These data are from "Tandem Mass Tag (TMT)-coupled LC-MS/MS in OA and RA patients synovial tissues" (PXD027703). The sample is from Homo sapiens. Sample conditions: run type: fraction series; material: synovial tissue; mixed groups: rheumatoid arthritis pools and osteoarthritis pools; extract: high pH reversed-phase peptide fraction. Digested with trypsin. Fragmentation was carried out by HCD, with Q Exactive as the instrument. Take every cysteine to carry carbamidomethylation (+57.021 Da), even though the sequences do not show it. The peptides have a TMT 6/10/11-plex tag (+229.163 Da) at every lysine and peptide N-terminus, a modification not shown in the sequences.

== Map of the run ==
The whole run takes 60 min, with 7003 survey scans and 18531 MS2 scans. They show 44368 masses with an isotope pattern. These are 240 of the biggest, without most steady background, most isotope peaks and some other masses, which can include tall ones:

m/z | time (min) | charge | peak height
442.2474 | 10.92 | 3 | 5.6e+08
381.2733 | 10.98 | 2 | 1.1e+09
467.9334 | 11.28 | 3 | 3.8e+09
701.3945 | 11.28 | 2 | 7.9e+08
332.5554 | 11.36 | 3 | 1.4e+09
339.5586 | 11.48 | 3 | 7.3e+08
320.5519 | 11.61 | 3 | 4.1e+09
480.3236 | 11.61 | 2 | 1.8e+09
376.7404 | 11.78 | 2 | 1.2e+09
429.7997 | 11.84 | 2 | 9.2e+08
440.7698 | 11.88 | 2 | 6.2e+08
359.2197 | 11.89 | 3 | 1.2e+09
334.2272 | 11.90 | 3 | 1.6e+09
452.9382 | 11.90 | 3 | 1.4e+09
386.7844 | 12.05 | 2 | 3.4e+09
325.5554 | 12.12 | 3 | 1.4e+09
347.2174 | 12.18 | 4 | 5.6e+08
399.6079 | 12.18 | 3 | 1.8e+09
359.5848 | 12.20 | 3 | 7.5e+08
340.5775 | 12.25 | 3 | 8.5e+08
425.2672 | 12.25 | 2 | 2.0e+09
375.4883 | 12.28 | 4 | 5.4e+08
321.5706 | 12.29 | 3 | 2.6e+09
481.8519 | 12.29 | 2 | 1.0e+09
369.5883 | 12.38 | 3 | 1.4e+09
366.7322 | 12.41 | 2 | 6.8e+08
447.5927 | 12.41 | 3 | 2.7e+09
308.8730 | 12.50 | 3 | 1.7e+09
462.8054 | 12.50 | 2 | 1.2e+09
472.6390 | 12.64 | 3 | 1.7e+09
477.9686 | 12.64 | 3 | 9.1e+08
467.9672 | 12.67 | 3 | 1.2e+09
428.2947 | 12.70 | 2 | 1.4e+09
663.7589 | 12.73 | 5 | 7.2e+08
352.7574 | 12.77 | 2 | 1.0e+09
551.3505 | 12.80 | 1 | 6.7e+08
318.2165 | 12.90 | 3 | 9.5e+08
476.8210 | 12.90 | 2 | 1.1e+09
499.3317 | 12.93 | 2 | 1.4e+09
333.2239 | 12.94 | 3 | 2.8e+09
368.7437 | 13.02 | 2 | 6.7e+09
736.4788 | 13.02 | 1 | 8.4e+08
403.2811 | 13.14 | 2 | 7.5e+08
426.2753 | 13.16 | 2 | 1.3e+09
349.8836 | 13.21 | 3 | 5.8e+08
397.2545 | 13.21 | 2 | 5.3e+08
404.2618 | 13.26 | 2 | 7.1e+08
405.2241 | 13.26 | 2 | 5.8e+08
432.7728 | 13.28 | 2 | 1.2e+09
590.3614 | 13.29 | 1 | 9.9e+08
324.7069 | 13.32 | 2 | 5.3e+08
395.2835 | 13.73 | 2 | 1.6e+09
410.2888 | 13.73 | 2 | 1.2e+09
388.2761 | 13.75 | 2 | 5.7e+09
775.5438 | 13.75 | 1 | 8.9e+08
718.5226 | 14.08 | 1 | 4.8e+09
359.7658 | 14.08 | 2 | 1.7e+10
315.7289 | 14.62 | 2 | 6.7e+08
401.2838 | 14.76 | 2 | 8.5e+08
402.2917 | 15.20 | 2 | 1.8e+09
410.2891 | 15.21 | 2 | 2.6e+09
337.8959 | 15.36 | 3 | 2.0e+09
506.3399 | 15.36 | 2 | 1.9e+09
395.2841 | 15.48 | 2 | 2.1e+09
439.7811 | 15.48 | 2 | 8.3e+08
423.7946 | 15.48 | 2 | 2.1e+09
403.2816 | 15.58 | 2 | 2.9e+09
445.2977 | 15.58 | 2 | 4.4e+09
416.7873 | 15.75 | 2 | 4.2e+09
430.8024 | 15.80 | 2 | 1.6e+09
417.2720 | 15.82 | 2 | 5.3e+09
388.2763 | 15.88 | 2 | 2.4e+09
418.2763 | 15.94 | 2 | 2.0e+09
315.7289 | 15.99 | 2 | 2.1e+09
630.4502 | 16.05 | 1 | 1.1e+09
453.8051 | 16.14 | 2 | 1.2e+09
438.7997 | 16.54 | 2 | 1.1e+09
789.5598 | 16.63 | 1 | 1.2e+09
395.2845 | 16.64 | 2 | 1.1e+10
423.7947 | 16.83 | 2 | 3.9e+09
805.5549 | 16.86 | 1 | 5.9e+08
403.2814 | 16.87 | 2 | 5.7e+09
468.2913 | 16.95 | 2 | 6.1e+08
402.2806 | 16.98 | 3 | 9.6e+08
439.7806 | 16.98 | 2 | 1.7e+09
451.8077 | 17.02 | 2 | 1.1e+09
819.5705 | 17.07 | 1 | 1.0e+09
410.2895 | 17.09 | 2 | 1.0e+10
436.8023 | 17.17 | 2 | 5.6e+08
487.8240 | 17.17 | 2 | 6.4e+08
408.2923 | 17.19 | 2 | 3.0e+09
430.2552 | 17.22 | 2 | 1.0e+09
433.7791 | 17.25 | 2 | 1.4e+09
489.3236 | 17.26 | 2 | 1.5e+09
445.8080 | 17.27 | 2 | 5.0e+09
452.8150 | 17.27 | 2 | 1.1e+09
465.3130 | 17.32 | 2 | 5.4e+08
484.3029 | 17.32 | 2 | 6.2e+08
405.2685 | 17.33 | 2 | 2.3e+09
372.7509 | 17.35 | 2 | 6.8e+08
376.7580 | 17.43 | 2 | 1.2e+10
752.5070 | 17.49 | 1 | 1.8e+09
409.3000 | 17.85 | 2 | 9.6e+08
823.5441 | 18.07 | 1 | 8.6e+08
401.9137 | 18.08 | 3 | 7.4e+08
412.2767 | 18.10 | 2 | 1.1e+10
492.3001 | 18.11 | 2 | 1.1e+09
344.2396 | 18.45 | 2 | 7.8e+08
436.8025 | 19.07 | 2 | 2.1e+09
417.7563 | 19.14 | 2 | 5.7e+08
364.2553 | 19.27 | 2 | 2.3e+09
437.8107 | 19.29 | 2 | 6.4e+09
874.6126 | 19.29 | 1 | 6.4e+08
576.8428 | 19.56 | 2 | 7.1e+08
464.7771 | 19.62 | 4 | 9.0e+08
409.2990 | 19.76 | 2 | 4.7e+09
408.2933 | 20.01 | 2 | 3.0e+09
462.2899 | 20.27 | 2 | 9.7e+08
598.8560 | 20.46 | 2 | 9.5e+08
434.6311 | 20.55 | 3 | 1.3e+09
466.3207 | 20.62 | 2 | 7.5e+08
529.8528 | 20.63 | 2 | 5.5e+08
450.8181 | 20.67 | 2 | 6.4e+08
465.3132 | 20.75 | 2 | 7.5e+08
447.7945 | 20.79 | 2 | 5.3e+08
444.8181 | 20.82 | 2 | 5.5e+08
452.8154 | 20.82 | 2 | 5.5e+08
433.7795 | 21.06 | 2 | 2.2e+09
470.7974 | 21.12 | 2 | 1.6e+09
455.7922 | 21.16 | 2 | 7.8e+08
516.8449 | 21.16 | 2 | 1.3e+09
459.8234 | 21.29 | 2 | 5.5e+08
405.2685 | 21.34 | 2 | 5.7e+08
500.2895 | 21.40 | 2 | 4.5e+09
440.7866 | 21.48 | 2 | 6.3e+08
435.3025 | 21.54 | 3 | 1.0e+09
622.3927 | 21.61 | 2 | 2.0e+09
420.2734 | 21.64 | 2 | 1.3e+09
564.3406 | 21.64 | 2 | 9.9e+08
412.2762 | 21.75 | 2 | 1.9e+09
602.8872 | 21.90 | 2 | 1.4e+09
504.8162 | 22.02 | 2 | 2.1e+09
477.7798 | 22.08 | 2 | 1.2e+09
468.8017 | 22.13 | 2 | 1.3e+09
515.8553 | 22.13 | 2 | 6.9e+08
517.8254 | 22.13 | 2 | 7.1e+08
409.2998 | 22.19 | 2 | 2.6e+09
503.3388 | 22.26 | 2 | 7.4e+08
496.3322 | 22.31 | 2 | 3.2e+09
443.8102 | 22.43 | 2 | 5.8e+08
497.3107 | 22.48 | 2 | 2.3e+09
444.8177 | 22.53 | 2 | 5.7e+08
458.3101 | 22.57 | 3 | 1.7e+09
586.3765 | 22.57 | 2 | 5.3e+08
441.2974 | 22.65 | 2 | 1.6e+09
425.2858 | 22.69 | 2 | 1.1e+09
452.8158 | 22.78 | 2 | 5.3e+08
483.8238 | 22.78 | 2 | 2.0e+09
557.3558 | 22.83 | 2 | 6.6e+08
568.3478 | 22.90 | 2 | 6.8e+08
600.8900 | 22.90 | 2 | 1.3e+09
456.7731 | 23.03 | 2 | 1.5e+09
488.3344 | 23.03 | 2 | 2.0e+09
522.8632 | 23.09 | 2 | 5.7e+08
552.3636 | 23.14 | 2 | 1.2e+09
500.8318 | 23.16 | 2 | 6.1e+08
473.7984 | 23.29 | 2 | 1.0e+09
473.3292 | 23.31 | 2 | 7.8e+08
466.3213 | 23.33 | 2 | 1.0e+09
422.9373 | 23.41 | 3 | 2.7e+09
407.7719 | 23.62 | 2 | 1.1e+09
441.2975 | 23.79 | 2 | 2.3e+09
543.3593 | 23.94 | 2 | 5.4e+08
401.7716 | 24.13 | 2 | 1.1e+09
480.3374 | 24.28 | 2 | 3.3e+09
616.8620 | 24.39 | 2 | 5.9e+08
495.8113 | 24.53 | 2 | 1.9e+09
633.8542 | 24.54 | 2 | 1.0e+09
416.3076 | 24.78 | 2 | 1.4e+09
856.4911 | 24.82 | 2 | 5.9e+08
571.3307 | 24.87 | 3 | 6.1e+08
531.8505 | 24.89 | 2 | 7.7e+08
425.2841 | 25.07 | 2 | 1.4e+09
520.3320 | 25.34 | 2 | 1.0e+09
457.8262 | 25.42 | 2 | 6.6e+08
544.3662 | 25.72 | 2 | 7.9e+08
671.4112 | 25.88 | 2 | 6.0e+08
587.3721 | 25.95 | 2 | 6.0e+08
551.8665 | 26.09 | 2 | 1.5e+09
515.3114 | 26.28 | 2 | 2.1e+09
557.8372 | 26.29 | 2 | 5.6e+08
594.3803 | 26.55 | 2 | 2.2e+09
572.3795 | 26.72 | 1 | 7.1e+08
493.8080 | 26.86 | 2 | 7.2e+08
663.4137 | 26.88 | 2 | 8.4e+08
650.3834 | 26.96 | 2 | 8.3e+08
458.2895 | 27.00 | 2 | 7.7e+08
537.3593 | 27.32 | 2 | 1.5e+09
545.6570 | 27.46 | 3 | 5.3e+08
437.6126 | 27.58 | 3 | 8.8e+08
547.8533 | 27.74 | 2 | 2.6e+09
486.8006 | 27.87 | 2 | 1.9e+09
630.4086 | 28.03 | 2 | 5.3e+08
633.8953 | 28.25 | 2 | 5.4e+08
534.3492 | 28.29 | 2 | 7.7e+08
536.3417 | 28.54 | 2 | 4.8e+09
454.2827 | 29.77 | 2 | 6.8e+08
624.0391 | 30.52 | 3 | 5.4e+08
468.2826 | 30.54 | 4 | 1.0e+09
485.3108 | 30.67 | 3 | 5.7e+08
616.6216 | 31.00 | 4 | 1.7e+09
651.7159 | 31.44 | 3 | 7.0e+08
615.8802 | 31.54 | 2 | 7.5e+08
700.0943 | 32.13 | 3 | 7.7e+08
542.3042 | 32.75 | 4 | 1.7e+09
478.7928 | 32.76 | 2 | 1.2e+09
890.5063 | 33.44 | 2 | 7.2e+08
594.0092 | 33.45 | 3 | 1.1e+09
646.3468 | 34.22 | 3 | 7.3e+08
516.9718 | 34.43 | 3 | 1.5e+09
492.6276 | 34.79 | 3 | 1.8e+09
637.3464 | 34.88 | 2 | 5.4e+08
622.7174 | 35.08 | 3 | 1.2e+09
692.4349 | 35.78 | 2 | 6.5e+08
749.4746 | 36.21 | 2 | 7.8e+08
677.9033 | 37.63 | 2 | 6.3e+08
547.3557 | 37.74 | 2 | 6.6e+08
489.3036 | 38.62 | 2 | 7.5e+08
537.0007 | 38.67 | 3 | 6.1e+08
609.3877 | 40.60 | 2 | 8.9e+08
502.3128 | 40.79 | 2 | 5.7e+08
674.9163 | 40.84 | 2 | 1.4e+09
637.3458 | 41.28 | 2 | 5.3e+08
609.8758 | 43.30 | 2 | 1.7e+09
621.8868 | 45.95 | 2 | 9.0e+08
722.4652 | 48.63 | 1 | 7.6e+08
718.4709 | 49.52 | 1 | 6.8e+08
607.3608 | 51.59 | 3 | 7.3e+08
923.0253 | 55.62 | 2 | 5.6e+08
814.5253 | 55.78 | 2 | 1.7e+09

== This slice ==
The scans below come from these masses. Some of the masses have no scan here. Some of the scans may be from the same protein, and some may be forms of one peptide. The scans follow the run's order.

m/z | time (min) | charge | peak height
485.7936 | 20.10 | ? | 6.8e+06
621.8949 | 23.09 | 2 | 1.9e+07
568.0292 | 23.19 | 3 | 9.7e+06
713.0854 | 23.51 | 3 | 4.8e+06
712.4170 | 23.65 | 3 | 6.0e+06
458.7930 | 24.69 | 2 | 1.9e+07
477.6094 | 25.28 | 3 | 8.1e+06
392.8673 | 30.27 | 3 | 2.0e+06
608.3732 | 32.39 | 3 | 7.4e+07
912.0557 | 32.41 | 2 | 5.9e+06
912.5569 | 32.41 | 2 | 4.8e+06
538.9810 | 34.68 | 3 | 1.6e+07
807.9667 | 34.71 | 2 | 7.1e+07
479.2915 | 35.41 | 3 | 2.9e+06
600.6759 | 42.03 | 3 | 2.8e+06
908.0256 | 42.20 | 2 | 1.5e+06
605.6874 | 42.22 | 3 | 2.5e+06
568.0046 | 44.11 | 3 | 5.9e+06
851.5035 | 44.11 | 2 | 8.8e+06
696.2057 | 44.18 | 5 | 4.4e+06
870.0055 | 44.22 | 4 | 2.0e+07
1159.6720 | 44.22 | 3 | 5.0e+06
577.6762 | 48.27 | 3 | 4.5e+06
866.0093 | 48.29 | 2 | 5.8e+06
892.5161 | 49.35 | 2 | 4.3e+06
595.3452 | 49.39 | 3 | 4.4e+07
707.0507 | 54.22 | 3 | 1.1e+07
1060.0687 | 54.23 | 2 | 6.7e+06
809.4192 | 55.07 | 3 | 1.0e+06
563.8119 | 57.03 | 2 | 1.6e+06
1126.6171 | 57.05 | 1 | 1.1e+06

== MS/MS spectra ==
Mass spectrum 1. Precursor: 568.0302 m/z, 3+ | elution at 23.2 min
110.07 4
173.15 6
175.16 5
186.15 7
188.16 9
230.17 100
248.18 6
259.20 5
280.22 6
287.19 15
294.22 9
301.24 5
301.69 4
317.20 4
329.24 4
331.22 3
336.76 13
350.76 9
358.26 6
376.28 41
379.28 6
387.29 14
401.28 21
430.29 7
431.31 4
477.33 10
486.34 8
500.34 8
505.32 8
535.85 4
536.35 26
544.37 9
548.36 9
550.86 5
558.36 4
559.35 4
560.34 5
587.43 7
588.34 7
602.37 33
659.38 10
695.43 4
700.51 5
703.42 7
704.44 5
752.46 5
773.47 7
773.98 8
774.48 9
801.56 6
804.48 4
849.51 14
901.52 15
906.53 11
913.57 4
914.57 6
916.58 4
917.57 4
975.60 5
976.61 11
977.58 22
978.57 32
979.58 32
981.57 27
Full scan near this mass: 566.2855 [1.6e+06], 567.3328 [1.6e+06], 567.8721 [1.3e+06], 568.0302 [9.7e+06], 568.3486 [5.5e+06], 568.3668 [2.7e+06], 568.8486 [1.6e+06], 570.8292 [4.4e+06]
Peak labels:
230.17 → tag ion
376.28 → y1
602.37 → y3
401.28 → b3++
901.52 → y6
350.76 → b2++
294.22 → b1++
505.32 → y2
500.34 → b5++
587.43 → b1
703.42 → y4
801.56 → b3
358.26 → y1-H2O
550.86 → b6++
700.51 → b2
301.69 → y3++
804.48 → y5
Suggested sequence: KLTPTTPEK
Confidence in the match: very strong

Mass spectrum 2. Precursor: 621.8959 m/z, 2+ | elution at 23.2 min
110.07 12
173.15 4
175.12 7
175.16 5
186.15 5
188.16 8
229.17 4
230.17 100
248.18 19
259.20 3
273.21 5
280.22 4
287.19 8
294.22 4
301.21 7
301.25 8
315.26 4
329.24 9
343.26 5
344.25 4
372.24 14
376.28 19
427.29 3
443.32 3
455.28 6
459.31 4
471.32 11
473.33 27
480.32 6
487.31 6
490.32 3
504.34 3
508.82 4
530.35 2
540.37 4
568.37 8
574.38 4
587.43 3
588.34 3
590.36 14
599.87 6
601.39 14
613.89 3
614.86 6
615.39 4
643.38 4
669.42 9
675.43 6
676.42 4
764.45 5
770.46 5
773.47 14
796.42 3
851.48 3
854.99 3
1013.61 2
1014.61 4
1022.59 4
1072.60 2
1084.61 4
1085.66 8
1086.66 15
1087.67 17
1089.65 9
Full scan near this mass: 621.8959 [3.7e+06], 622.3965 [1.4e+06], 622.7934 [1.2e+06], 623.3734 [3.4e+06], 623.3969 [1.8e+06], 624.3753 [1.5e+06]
Peak labels:
230.17 → tag ion
473.33 → y2
376.28 → y1
669.42 → b5
568.37 → b4
287.19 → b1
675.43 → y4
455.28 → b3
770.46 → b6
540.37 → a4
574.38 → y3
427.29 → a3
259.20 → a1
Suggested sequence: GPALTTPK
Confidence in the match: very strong

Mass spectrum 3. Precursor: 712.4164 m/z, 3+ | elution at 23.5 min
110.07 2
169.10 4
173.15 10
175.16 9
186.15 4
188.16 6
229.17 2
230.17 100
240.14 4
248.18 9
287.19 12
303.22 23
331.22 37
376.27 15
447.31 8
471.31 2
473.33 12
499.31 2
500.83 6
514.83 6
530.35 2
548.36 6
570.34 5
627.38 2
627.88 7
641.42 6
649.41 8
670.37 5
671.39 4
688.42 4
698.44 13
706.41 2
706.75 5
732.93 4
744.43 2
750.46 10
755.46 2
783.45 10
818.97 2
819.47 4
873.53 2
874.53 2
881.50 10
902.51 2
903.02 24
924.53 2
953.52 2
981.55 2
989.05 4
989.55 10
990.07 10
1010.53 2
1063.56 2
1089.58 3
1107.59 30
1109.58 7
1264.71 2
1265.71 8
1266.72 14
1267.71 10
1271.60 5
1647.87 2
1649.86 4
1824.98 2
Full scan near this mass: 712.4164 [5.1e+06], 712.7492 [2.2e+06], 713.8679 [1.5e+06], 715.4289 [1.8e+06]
Peak labels:
230.17 → tag ion
331.22 → b1
1107.59 → y8
903.02 → y13++
303.22 → a1
376.27 → y1
698.44 → int(PAATK)
881.50 → y6
783.45 → y10++
750.46 → y5
649.41 → y4
447.31 → y2
627.88 → b8++
548.36 → y3
514.83 → b6++
706.75 → precursor-NH3+++
570.34 → b4
671.39 → b5
169.10 → int(PA)
240.14 → int(PAA)
732.93 → y9++
1089.58 → y8-H2O
499.31 → b3
471.31 → a3
818.97 → y11++
530.35 → y3-H2O
706.41 → precursor-H2O+++
Suggested sequence: TPAATKPEMTTTAK
Confidence in the match: very strong

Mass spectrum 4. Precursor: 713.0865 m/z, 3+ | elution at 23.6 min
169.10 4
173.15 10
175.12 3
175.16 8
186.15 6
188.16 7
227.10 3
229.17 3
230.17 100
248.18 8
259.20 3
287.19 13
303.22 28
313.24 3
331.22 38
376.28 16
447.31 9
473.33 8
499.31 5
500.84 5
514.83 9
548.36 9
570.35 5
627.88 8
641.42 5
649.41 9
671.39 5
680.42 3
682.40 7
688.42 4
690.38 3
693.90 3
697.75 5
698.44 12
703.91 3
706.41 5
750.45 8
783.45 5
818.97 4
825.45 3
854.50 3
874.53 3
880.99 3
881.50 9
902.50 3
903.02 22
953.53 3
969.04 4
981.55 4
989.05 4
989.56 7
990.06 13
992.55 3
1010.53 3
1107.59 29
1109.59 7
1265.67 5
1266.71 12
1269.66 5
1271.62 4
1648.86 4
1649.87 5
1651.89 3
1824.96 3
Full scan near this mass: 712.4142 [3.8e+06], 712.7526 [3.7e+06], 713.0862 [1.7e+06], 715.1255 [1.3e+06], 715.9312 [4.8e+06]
Peak labels:
230.17 → tag ion
331.22 → b1
1107.59 → y8
303.22 → a1
903.02 → y13++
376.28 → y1
698.44 → int(PAATK)
881.50 → y6
447.31 → y2
548.36 → y3
514.83 → b6++
649.41 → y4
627.88 → b8++
750.45 → y5
706.41 → precursor-H2O+++
783.45 → y10++
570.35 → b4
499.31 → b3
671.39 → b5
169.10 → int(PA)
818.97 → y11++
227.10 → int(PE)
1010.53 → y7
854.50 → y12++
Suggested sequence: TPAATKPEMTTTAK as its M+2 isotope
Confidence in the match: very strong

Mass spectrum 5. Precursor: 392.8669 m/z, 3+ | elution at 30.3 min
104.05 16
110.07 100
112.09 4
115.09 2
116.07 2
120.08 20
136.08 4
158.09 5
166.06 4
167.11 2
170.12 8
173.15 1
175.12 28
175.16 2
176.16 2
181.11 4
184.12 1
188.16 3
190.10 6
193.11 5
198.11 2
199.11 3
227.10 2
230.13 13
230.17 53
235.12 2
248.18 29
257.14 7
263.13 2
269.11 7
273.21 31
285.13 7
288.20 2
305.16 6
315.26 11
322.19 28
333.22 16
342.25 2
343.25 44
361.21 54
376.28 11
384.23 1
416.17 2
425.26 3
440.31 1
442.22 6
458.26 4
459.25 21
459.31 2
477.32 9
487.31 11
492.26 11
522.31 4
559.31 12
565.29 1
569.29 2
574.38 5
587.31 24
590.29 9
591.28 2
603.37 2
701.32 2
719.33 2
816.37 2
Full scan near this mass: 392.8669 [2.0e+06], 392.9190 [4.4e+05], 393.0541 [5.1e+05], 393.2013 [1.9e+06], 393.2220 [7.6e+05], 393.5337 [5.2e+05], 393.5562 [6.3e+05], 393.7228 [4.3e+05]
Peak labels:
110.07 → imm. H
361.21 → b1
230.17 → tag ion
322.19 → y2
175.12 → y1
587.31 → b3
459.25 → y3
120.08 → imm. F
333.22 → a1
104.05 → imm. M
230.13 → y3++
559.31 → a3
590.29 → y4
269.11 → int(MH)
305.16 → y2-NH3
442.22 → y3-NH3
158.09 → y1-NH3
112.09 → imm. R-NH3
458.26 → b2
199.11 → int(PE-CO)
719.33 → y5
227.10 → int(PE)
416.17 → int(MHF)
701.32 → y5-H2O
Suggested sequence: MPEMHFR
Confidence in the match: very strong

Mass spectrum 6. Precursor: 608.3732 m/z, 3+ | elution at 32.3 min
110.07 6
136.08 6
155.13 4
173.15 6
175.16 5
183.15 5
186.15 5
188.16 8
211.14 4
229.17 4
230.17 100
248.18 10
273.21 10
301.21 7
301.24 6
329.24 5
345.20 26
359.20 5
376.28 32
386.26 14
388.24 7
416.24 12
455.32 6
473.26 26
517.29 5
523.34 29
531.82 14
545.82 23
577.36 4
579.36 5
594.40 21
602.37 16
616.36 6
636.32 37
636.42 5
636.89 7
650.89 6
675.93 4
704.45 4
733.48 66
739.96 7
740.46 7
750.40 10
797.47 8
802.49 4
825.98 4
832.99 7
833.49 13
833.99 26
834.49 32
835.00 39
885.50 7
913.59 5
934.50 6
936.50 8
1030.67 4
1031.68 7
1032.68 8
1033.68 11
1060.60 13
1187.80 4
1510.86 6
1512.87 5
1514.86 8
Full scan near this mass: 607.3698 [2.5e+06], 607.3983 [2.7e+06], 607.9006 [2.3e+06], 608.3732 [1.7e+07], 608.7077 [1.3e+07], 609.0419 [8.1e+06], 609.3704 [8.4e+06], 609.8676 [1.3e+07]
Peak labels:
230.17 → tag ion
733.48 → y4
636.32 → b4
376.28 → y1
523.34 → y2
473.26 → b3
345.20 → b1
545.82 → b6++
594.40 → y6++
602.37 → precursor-H2O+++
416.24 → b2
740.46 → y9++ 13C
388.24 → a2
739.96 → y9++
455.32 → int(PK)
650.89 → b8++
136.08 → imm. Y
183.15 → int(PI-CO)
636.42 → y3
1187.80 → y6
675.93 → y7++
211.14 → int(PI)
704.45 → y8++
Suggested sequence: DAGYPKPIFK
Confidence in the match: very strong

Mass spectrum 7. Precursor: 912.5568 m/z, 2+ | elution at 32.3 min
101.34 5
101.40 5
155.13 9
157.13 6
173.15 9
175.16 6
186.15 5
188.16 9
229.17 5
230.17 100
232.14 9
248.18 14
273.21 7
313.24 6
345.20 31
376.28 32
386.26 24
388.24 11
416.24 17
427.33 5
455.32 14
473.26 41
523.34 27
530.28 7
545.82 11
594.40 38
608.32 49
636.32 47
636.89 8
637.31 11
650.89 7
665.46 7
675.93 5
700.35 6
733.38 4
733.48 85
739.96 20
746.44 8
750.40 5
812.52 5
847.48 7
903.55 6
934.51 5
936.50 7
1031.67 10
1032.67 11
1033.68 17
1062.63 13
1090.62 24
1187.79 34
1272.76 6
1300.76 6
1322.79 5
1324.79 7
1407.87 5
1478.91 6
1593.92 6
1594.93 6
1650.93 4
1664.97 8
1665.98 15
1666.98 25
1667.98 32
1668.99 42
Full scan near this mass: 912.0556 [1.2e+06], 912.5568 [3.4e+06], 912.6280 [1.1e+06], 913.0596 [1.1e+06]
Peak labels:
230.17 → tag ion
733.48 → y4
608.32 → a4
636.32 → b4
473.26 → b3
594.40 → y6++
1187.79 → y6
376.28 → y1
345.20 → b1
523.34 → y2
1090.62 → b6
739.96 → y9++
416.24 → b2
455.32 → int(PK)
1062.63 → a6
545.82 → b6++
388.24 → a2
665.46 → int(PKPI)
650.89 → b8++
1478.91 → y9
1300.76 → b8
903.55 → precursor-NH3++
1407.87 → y8
812.52 → int(PKPIF)
675.93 → y7++
427.33 → int(PK-CO)
733.38 → b5
Suggested sequence: DAGYPKPIFK as its M+1 isotope
Confidence in the match: very strong

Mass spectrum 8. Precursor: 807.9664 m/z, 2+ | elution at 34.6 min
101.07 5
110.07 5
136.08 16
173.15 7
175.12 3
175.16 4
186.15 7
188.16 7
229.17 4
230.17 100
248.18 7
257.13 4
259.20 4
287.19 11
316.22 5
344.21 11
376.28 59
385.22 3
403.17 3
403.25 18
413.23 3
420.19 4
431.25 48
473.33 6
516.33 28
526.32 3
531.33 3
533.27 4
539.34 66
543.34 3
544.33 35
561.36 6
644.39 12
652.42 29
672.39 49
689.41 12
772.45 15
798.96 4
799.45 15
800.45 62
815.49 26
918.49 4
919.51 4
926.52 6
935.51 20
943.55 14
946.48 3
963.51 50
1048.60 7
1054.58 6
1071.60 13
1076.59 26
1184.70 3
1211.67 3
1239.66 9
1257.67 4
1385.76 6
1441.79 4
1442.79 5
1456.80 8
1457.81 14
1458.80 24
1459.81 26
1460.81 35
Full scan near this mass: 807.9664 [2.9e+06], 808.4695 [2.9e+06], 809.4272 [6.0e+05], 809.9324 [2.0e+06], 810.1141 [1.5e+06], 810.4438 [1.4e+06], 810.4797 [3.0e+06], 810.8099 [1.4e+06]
Peak labels:
230.17 → tag ion
539.34 → y2
800.45 → b6
376.28 → y1
963.51 → b7
672.39 → b5
431.25 → b3
544.33 → b4
652.42 → y3
516.33 → a4
1076.59 → b8
815.49 → y4
935.51 → a7
403.25 → a3
136.08 → imm. Y
772.45 → a6
799.45 → precursor-NH3++
943.55 → y5
1071.60 → y6
644.39 → a5
344.21 → b2
287.19 → b1
1239.66 → b9
1048.60 → a8
926.52 → y5-NH3
1054.58 → y6-NH3
316.22 → a2
101.07 → imm. Q
259.20 → a1
257.13 → int(QQ)
798.96 → precursor-H2O++
420.19 → int(QQY)
533.27 → int(IQQY)
1184.70 → y7
413.23 → b3-H2O
946.48 → b7-NH3
526.32 → b4-H2O
1211.67 → a9
Suggested sequence: GGSIQQYIYK
Confidence in the match: very strong

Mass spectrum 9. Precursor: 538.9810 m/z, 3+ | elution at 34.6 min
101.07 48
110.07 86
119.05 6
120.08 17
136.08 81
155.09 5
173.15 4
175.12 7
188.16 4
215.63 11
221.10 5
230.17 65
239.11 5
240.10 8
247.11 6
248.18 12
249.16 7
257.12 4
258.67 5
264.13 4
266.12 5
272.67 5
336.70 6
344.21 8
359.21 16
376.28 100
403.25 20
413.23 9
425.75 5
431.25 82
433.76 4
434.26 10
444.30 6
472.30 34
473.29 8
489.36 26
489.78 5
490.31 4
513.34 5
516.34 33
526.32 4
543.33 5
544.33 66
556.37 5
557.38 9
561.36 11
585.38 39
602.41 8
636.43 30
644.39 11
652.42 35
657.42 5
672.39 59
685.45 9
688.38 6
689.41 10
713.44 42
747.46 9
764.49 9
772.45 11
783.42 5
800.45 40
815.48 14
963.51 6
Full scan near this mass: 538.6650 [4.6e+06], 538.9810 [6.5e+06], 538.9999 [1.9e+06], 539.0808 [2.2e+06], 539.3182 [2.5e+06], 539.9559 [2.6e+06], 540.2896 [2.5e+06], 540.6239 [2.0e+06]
The same neutral mass as scan 8, at another charge and at about the same time. Recurring here: scan 8's b3, b4, b5, b6, b7, y1, y3 and y4.
Peak labels:
376.28 → y1
431.25 → b3
136.08 → imm. Y
544.33 → b4
230.17 → tag ion
672.39 → b5
101.07 → imm. Q
800.45 → b6
652.42 → y3
516.34 → a4
403.25 → a3
815.48 → y4
772.45 → a6
644.39 → a5
413.23 → b3-H2O
344.21 → b2
963.51 → b7
783.42 → b6-NH3
526.32 → b4-H2O
257.12 → int(QQ)
Suggested sequence: GGSIQQYIYK
Confidence in the match: strong

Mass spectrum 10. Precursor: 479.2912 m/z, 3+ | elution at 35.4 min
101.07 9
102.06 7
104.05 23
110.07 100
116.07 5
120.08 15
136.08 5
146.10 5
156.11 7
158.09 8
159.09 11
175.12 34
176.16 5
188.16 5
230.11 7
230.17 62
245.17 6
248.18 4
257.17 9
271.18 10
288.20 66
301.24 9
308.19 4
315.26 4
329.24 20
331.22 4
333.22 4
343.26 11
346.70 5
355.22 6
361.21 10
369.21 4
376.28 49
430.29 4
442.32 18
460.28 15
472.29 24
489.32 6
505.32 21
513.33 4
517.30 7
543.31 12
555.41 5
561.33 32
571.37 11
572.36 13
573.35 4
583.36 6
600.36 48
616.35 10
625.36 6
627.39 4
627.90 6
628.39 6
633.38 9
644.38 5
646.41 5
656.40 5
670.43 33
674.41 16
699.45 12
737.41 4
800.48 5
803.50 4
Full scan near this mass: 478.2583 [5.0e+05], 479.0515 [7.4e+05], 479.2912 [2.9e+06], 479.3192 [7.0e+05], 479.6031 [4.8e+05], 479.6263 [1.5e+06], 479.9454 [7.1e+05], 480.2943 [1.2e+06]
Peak labels:
110.07 → imm. H
288.20 → y2
230.17 → tag ion
600.36 → b3
175.12 → y1
472.29 → b2
572.36 → a3
699.45 → y6
343.26 → b1
271.18 → y2-NH3
101.07 → imm. Q
158.09 → y1-NH3
102.06 → imm. E
583.36 → y5-NH3
315.26 → a1
369.21 → b4++
737.41 → b4
Suggested sequence: LEQHVQALLR
Confidence in the match: very strong

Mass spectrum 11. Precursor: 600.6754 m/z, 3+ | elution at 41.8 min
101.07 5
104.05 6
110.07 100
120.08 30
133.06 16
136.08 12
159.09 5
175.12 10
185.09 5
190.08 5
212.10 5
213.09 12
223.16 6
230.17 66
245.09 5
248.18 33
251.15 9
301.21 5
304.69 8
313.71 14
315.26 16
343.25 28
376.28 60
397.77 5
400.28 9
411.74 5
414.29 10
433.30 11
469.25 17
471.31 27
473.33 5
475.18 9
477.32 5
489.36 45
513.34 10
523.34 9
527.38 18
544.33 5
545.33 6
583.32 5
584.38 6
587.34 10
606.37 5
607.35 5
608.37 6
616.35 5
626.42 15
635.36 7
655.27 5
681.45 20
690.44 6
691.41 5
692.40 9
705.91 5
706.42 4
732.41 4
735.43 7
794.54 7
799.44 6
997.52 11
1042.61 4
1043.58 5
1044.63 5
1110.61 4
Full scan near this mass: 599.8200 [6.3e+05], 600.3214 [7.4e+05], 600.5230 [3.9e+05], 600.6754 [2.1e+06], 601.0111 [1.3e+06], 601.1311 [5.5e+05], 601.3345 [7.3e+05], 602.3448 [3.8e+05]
Peak labels:
110.07 → imm. H
230.17 → tag ion
376.28 → y1
489.36 → y2
120.08 → imm. F
343.25 → b1
315.26 → a1
626.42 → y3
313.71 → y3++
213.09 → int(PD)
997.52 → b7-CH4SO
587.34 → b3
475.18 → int(PDFD)
251.15 → int(LH)
523.34 → b3-CH4SO
735.43 → b5-CH4SO
223.16 → int(LH-CO)
104.05 → imm. M
607.35 → y8++
245.09 → int(PM(ox))
185.09 → int(PD-CO)
1110.61 → b8-CH4SO
Suggested sequence: IPM(ox)PDFDLHLK
Confidence in the match: very strong

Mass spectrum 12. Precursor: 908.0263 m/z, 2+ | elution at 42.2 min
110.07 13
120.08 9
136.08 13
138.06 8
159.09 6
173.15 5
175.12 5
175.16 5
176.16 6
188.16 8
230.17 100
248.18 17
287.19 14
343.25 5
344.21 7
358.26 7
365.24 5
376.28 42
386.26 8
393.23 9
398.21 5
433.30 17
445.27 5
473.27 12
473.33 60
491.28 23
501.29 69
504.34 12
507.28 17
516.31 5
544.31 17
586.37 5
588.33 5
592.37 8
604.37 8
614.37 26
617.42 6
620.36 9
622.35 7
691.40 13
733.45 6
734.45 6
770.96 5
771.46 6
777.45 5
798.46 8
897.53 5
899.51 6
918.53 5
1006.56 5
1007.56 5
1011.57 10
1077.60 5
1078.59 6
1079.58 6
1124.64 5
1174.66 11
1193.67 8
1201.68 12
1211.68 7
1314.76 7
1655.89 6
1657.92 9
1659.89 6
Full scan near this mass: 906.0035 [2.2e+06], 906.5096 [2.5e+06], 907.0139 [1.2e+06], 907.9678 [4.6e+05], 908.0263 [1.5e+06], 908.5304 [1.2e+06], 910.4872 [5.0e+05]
Peak labels:
230.17 → tag ion
501.29 → b3
473.33 → y2
376.28 → y1
614.37 → b4
544.31 → y8-NH3++
287.19 → b1
691.40 → y4
1201.68 → y9
1011.57 → b8
798.46 → b6
1193.67 → b10-H2O
604.37 → y3
386.26 → b2
1211.68 → b10
358.26 → a2
1314.76 → y10
899.51 → precursor-NH3++
398.21 → int(PSVN)
1124.64 → b9
918.53 → y6
586.37 → a4
897.53 → b7
Suggested sequence: GVDLPSVNLSMPK
Confidence in the match: very strong

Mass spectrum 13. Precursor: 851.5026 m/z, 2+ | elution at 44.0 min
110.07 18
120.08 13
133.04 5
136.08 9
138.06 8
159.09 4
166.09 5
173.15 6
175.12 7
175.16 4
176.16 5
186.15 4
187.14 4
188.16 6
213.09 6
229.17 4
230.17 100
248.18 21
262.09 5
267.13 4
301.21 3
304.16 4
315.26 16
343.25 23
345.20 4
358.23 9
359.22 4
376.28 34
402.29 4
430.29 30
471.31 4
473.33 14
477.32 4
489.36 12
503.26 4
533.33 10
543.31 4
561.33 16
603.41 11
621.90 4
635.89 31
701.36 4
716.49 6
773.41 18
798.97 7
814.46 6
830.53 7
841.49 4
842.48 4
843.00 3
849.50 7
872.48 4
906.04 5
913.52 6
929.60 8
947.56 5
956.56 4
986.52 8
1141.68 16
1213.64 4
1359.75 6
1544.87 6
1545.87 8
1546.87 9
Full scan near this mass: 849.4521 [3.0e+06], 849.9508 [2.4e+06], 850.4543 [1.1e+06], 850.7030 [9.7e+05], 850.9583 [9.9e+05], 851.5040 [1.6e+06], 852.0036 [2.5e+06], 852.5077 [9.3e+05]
Peak labels:
230.17 → tag ion
376.28 → y1
430.29 → b2
343.25 → b1
773.41 → b5
561.33 → b3
315.26 → a1
1141.68 → y8
489.36 → y2
603.41 → y3
533.33 → a3
929.60 → y6
986.52 → b7
830.53 → y5
1359.75 → y10
716.49 → y4
872.48 → b6
1213.64 → b9
543.31 → b3-H2O
402.29 → a2
843.00 → precursor-NH3++
Suggested sequence: ISMPDVNLNLK
Confidence in the match: very strong

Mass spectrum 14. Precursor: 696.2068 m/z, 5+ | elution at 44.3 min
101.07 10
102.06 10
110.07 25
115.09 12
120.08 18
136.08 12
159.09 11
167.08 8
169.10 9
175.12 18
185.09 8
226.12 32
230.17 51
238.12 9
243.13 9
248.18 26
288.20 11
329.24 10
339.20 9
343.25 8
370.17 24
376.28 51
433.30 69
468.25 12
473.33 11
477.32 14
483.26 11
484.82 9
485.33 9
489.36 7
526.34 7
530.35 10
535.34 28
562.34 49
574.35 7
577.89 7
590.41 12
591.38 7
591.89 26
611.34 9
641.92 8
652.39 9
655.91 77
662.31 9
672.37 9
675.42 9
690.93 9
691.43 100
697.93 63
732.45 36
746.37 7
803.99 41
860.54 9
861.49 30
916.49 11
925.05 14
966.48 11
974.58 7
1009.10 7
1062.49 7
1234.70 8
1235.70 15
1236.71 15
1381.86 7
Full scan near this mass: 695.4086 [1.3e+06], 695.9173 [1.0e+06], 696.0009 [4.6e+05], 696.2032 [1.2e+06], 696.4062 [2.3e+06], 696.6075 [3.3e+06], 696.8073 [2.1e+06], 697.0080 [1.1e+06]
Peak labels:
691.43 → b10++
655.91 → b9++
433.30 → y2
376.28 → y1
230.17 → tag ion
562.34 → y3
803.99 → b12++
732.45 → y5
226.12 → int(PQ)
861.49 → y6
535.34 → b7++
591.89 → b8++
370.17 → int(PSAN)
925.05 → b14++
468.25 → int(PQLE)
483.26 → int(PSANI)
101.07 → imm. Q
102.06 → imm. E
675.42 → y4
339.20 → int(PQL)
860.54 → b13++
484.82 → b6++
243.13 → int(LE)
672.37 → y11++
169.10 → int(AP)
167.08 → int(PS-H2O)
185.09 → int(PS)
974.58 → y7
1009.10 → b16-H2O++
526.34 → b7-H2O++
1381.86 → b10
Suggested sequence: GGKPGLTIQAPQLEVSVPSANIEGLEGK
Confidence in the match: very strong

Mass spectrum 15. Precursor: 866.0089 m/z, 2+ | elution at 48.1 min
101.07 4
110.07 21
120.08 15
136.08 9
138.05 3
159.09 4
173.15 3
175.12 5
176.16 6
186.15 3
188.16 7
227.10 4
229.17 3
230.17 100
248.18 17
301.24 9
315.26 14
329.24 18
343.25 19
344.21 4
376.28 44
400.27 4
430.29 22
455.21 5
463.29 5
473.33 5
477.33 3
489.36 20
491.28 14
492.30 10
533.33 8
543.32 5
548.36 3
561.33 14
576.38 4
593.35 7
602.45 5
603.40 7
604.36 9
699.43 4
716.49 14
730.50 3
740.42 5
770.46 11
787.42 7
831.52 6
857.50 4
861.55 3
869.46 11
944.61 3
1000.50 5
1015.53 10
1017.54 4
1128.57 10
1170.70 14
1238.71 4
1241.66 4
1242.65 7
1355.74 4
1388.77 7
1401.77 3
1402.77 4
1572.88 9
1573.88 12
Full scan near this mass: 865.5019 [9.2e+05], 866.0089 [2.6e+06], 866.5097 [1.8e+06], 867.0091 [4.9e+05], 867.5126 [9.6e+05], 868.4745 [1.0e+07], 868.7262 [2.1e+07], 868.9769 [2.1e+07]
Peak labels:
230.17 → tag ion
376.28 → y1
430.29 → b2
489.36 → y2
343.25 → b1
315.26 → a1
561.33 → b3
1170.70 → y8
716.49 → y4
1015.53 → b7
533.33 → a3
603.40 → y3
1242.65 → b9
1388.77 → y10
787.42 → b5
831.52 → y5
455.21 → int(PEID)
543.32 → b3-H2O
1355.74 → b10
857.50 → precursor-NH3++
944.61 → y6
Suggested sequence: ISMPEIDLNLK
Confidence in the match: very strong

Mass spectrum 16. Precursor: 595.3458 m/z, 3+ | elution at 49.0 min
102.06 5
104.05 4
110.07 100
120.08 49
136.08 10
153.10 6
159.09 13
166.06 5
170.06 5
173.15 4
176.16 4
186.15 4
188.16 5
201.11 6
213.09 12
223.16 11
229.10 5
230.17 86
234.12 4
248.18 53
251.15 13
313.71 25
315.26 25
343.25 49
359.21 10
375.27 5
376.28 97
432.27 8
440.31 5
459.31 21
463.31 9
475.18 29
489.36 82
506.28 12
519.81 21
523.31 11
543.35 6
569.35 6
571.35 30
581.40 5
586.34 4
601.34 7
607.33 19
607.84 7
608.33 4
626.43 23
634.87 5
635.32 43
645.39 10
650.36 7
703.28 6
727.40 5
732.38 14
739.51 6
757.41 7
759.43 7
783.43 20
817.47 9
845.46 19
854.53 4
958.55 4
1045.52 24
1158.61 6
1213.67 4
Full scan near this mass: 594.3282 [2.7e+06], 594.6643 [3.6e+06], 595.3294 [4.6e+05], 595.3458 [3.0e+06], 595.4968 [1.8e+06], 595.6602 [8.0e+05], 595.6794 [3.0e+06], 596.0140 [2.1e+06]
Relative to scan 11, the neutral mass is about 15.99 Da lighter. Recurring here: scan 11's b1, y1, y2, y3 and y3++. Shifted by that mass: scan 11's b3 to 571.35.
Peak labels:
110.07 → imm. H
376.28 → y1
230.17 → tag ion
489.36 → y2
343.25 → b1
120.08 → imm. F
571.35 → b3
475.18 → int(PDFD)
313.71 → y3++
315.26 → a1
1045.52 → b7
626.43 → y3
783.43 → b5
251.15 → int(LH)
213.09 → int(PD)
223.16 → int(LH-CO)
201.11 → int(PM-CO)
739.51 → y4
703.28 → int(PMPDFD)
543.35 → a3
1158.61 → b8
440.31 → b2
229.10 → int(PM)
854.53 → y5
1213.67 → y8
104.05 → imm. M
Suggested sequence: IPMPDFDLHLK
Confidence in the match: very strong

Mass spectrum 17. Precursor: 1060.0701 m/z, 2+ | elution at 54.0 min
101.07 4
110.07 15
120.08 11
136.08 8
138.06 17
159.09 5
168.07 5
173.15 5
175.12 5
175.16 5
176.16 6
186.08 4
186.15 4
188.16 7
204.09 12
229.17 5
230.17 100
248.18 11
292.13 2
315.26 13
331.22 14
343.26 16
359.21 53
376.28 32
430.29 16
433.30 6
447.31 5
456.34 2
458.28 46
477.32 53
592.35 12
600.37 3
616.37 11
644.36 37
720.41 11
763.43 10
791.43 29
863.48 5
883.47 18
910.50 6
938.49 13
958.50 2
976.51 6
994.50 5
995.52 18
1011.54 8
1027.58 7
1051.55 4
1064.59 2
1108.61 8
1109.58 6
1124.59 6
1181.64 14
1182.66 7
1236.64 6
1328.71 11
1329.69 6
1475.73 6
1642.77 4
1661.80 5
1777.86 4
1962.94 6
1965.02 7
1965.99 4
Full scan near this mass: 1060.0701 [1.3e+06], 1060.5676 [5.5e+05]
Peak labels:
230.17 → tag ion
359.21 → b1
477.32 → y2
458.28 → b2
644.36 → b3
376.28 → y1
791.43 → b4
995.52 → b6
883.47 → y5
430.29 → a2
331.22 → a1
1181.64 → y8
938.49 → b5
592.35 → y3
616.37 → a3
120.08 → imm. F
720.41 → y4
1328.71 → y9
763.43 → a4
1108.61 → b7
136.08 → imm. Y
1011.54 → y6
159.09 → imm. W
994.50 → y6-NH3
101.07 → imm. Q
1051.55 → precursor-NH3++
292.13 → int(QY)
Suggested sequence: EVWFFGLQYQDTK
Confidence in the match: very strong

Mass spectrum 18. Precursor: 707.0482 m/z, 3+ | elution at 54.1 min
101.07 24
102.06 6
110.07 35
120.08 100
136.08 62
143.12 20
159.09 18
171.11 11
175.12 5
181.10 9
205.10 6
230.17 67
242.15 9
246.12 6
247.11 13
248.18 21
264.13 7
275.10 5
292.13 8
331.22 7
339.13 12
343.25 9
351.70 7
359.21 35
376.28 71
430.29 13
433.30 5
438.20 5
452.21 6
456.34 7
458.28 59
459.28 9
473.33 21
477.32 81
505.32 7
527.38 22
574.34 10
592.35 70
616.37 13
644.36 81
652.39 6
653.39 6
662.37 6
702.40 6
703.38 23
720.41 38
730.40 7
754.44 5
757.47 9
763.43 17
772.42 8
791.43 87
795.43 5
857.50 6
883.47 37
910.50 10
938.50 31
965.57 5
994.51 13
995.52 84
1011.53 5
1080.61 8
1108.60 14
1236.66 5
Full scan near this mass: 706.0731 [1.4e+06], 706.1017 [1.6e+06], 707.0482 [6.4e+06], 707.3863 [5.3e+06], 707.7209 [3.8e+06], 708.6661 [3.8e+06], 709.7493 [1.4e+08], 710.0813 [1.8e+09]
The same neutral mass as scan 17, at another charge and at about the same time. The peaks in common include that scan's b6, b7, y1, y2, y3, y4, y5 and y6.
Peak labels:
120.08 → imm. F
791.43 → b4
995.52 → b6
644.36 → b3
477.32 → y2
376.28 → y1
592.35 → y3
230.17 → tag ion
136.08 → imm. Y
458.28 → b2
720.41 → y4
883.47 → y5
359.21 → b1
938.50 → b5
101.07 → imm. Q
703.38 → y4-NH3
143.12 → int(GL-CO)
159.09 → imm. W
763.43 → a4
1108.60 → b7
616.37 → a3
430.29 → a2
994.51 → y6-NH3
171.11 → int(GL)
574.34 → y3-H2O
910.50 → a5
242.15 → int(LQ)
292.13 → int(QY)
1080.61 → a7
264.13 → int(QY-CO)
351.70 → y4-H2O++
331.22 → a1
702.40 → y4-H2O
102.06 → imm. E
205.10 → int(FG)
1011.53 → y6
1236.66 → b8
Suggested sequence: EVWFFGLQYQDTK
Confidence in the match: very strong

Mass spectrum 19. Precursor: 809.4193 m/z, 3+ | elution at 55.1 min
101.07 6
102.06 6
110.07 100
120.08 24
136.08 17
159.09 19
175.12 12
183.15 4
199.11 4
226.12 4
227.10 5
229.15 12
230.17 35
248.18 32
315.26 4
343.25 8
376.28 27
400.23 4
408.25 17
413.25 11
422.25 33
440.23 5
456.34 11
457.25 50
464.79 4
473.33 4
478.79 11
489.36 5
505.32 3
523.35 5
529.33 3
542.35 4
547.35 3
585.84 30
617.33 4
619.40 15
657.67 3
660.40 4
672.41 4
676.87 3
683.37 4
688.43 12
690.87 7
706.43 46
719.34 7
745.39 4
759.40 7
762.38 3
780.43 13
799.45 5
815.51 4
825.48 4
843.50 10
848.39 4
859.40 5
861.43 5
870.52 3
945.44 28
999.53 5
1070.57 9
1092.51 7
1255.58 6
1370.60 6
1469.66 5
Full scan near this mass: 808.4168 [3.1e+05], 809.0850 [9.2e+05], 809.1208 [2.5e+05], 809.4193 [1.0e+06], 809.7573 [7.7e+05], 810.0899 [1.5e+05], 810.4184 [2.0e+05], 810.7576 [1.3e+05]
Peak labels:
110.07 → imm. H
457.25 → y4
706.43 → b4
230.17 → tag ion
422.25 → b5++
585.84 → b8++
945.44 → y8
120.08 → imm. F
136.08 → imm. Y
619.40 → b3
780.43 → b11-H2O++
175.12 → y1
688.43 → b4-H2O
413.25 → b5-H2O++
478.79 → b6++
456.34 → b2
843.50 → b5
343.25 → b1
719.34 → y6
1092.51 → y9
101.07 → imm. Q
1370.60 → y11
1255.58 → y10
102.06 → imm. E
440.23 → y4-NH3
227.10 → int(PE)
1469.66 → y12
400.23 → y3
199.11 → int(PE-CO)
226.12 → int(PQ)
825.48 → b5-H2O
315.26 → a1
848.39 → y7
Suggested sequence: ILYSHLVDYFPEFDGPQR as its M+1 isotope
Confidence in the match: strong
Probable second peptide in the scan: QLAQEAEAWLNYPCFK/3 at m/z 809.42, with y1 376.28, b3 542.35, y3 683.37, b5 799.45, b7 999.53, b8 1070.57

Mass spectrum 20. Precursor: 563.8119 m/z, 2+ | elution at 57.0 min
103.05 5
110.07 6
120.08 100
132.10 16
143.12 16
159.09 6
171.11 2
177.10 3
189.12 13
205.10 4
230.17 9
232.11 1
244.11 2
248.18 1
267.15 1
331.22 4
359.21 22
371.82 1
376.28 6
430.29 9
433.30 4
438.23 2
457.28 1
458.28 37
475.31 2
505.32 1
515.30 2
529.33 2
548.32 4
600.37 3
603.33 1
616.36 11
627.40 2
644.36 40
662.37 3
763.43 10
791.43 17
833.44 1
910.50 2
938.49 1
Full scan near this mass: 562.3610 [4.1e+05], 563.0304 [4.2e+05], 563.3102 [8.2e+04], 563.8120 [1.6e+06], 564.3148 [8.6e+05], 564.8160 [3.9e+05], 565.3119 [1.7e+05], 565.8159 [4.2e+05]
Compared with scan 18, the neutral mass is about 992.51 Da lighter. Recurring here: scan 18's b1, b2, b3 and b4.
Peak labels:
120.08 → imm. F
644.36 → b3
458.28 → b2
359.21 → b1
791.43 → b4
132.10 → y1
189.12 → y2
616.36 → a3
763.43 → a4
230.17 → tag ion
430.29 → a2
159.09 → imm. W
205.10 → int(FG)
331.22 → a1
177.10 → int(FG-CO)
171.11 → y2-H2O
Suggested sequence: EVWFFGL
Confidence in the match: very strong

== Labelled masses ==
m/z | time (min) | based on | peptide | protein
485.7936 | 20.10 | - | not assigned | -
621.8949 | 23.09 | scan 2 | GPALTTPK | PRG4
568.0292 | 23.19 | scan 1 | KLTPTTPEK | PRG4
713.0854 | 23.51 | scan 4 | TPAATKPEMTTTAK as its M+2 isotope | PRG4
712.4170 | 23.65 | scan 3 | TPAATKPEMTTTAK | PRG4
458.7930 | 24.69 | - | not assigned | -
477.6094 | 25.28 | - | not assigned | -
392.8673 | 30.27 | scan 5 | MPEMHFR | AHNAK
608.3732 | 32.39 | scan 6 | DAGYPKPIFK | PRG4
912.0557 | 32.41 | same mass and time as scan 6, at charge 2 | DAGYPKPIFK | PRG4
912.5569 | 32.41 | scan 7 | DAGYPKPIFK as its M+1 isotope | PRG4
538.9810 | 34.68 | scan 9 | GGSIQQYIYK | PRG4
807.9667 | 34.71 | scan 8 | GGSIQQYIYK | PRG4
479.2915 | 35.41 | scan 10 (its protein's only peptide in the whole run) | LEQHVQALLR | PARP10 (rests on one peptide)
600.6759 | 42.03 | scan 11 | IPM(ox)PDFDLHLK | AHNAK
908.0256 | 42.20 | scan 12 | GVDLPSVNLSMPK | AHNAK
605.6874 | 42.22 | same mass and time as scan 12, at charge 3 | GVDLPSVNLSMPK | AHNAK
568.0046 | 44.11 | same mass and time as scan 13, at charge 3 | ISMPDVNLNLK | AHNAK
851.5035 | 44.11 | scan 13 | ISMPDVNLNLK | AHNAK
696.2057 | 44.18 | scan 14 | GGKPGLTIQAPQLEVSVPSANIEGLEGK | AHNAK
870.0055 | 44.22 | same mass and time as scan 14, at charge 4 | GGKPGLTIQAPQLEVSVPSANIEGLEGK | AHNAK
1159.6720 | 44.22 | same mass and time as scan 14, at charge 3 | GGKPGLTIQAPQLEVSVPSANIEGLEGK | AHNAK
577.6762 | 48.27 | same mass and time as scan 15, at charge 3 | ISMPEIDLNLK | AHNAK
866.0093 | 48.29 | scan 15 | ISMPEIDLNLK | AHNAK
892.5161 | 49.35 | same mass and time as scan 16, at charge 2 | IPMPDFDLHLK | AHNAK
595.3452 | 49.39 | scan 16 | IPMPDFDLHLK | AHNAK
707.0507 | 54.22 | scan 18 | EVWFFGLQYQDTK | MSN
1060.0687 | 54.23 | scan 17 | EVWFFGLQYQDTK | MSN
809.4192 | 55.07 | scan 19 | ILYSHLVDYFPEFDGPQR as its M+1 isotope | GNA11
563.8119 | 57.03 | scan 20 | EVWFFGL | MSN (or a close relative)
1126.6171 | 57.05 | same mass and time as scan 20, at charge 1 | EVWFFGL | MSN (or a close relative)

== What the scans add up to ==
- Scans 1, 2, 3, 4, 6, 7, 8 and 9: 5 peptides of Proteoglycan 4 (PRG4, Q92954). These scans cover residues 341-348, 623-631, 903-916, 1225-1234 and 1265-1274 of its 1404 residues.
- Scans 5, 11, 12, 13, 14, 15 and 16: 6 peptides of Neuroblast differentiation-associated protein AHNAK (AHNAK, Q09666). These scans cover residues 342-369, 1057-1063, 2184-2194, 2963-2973, 3293-3303 and 5284-5296 of its 5890 residues.
- Scans 17, 18 and 20: 2 peptides of Moesin (MSN, P26038). These scans cover residues 41-53 of its 577 residues. 1 of the peptides could also come from a close relative.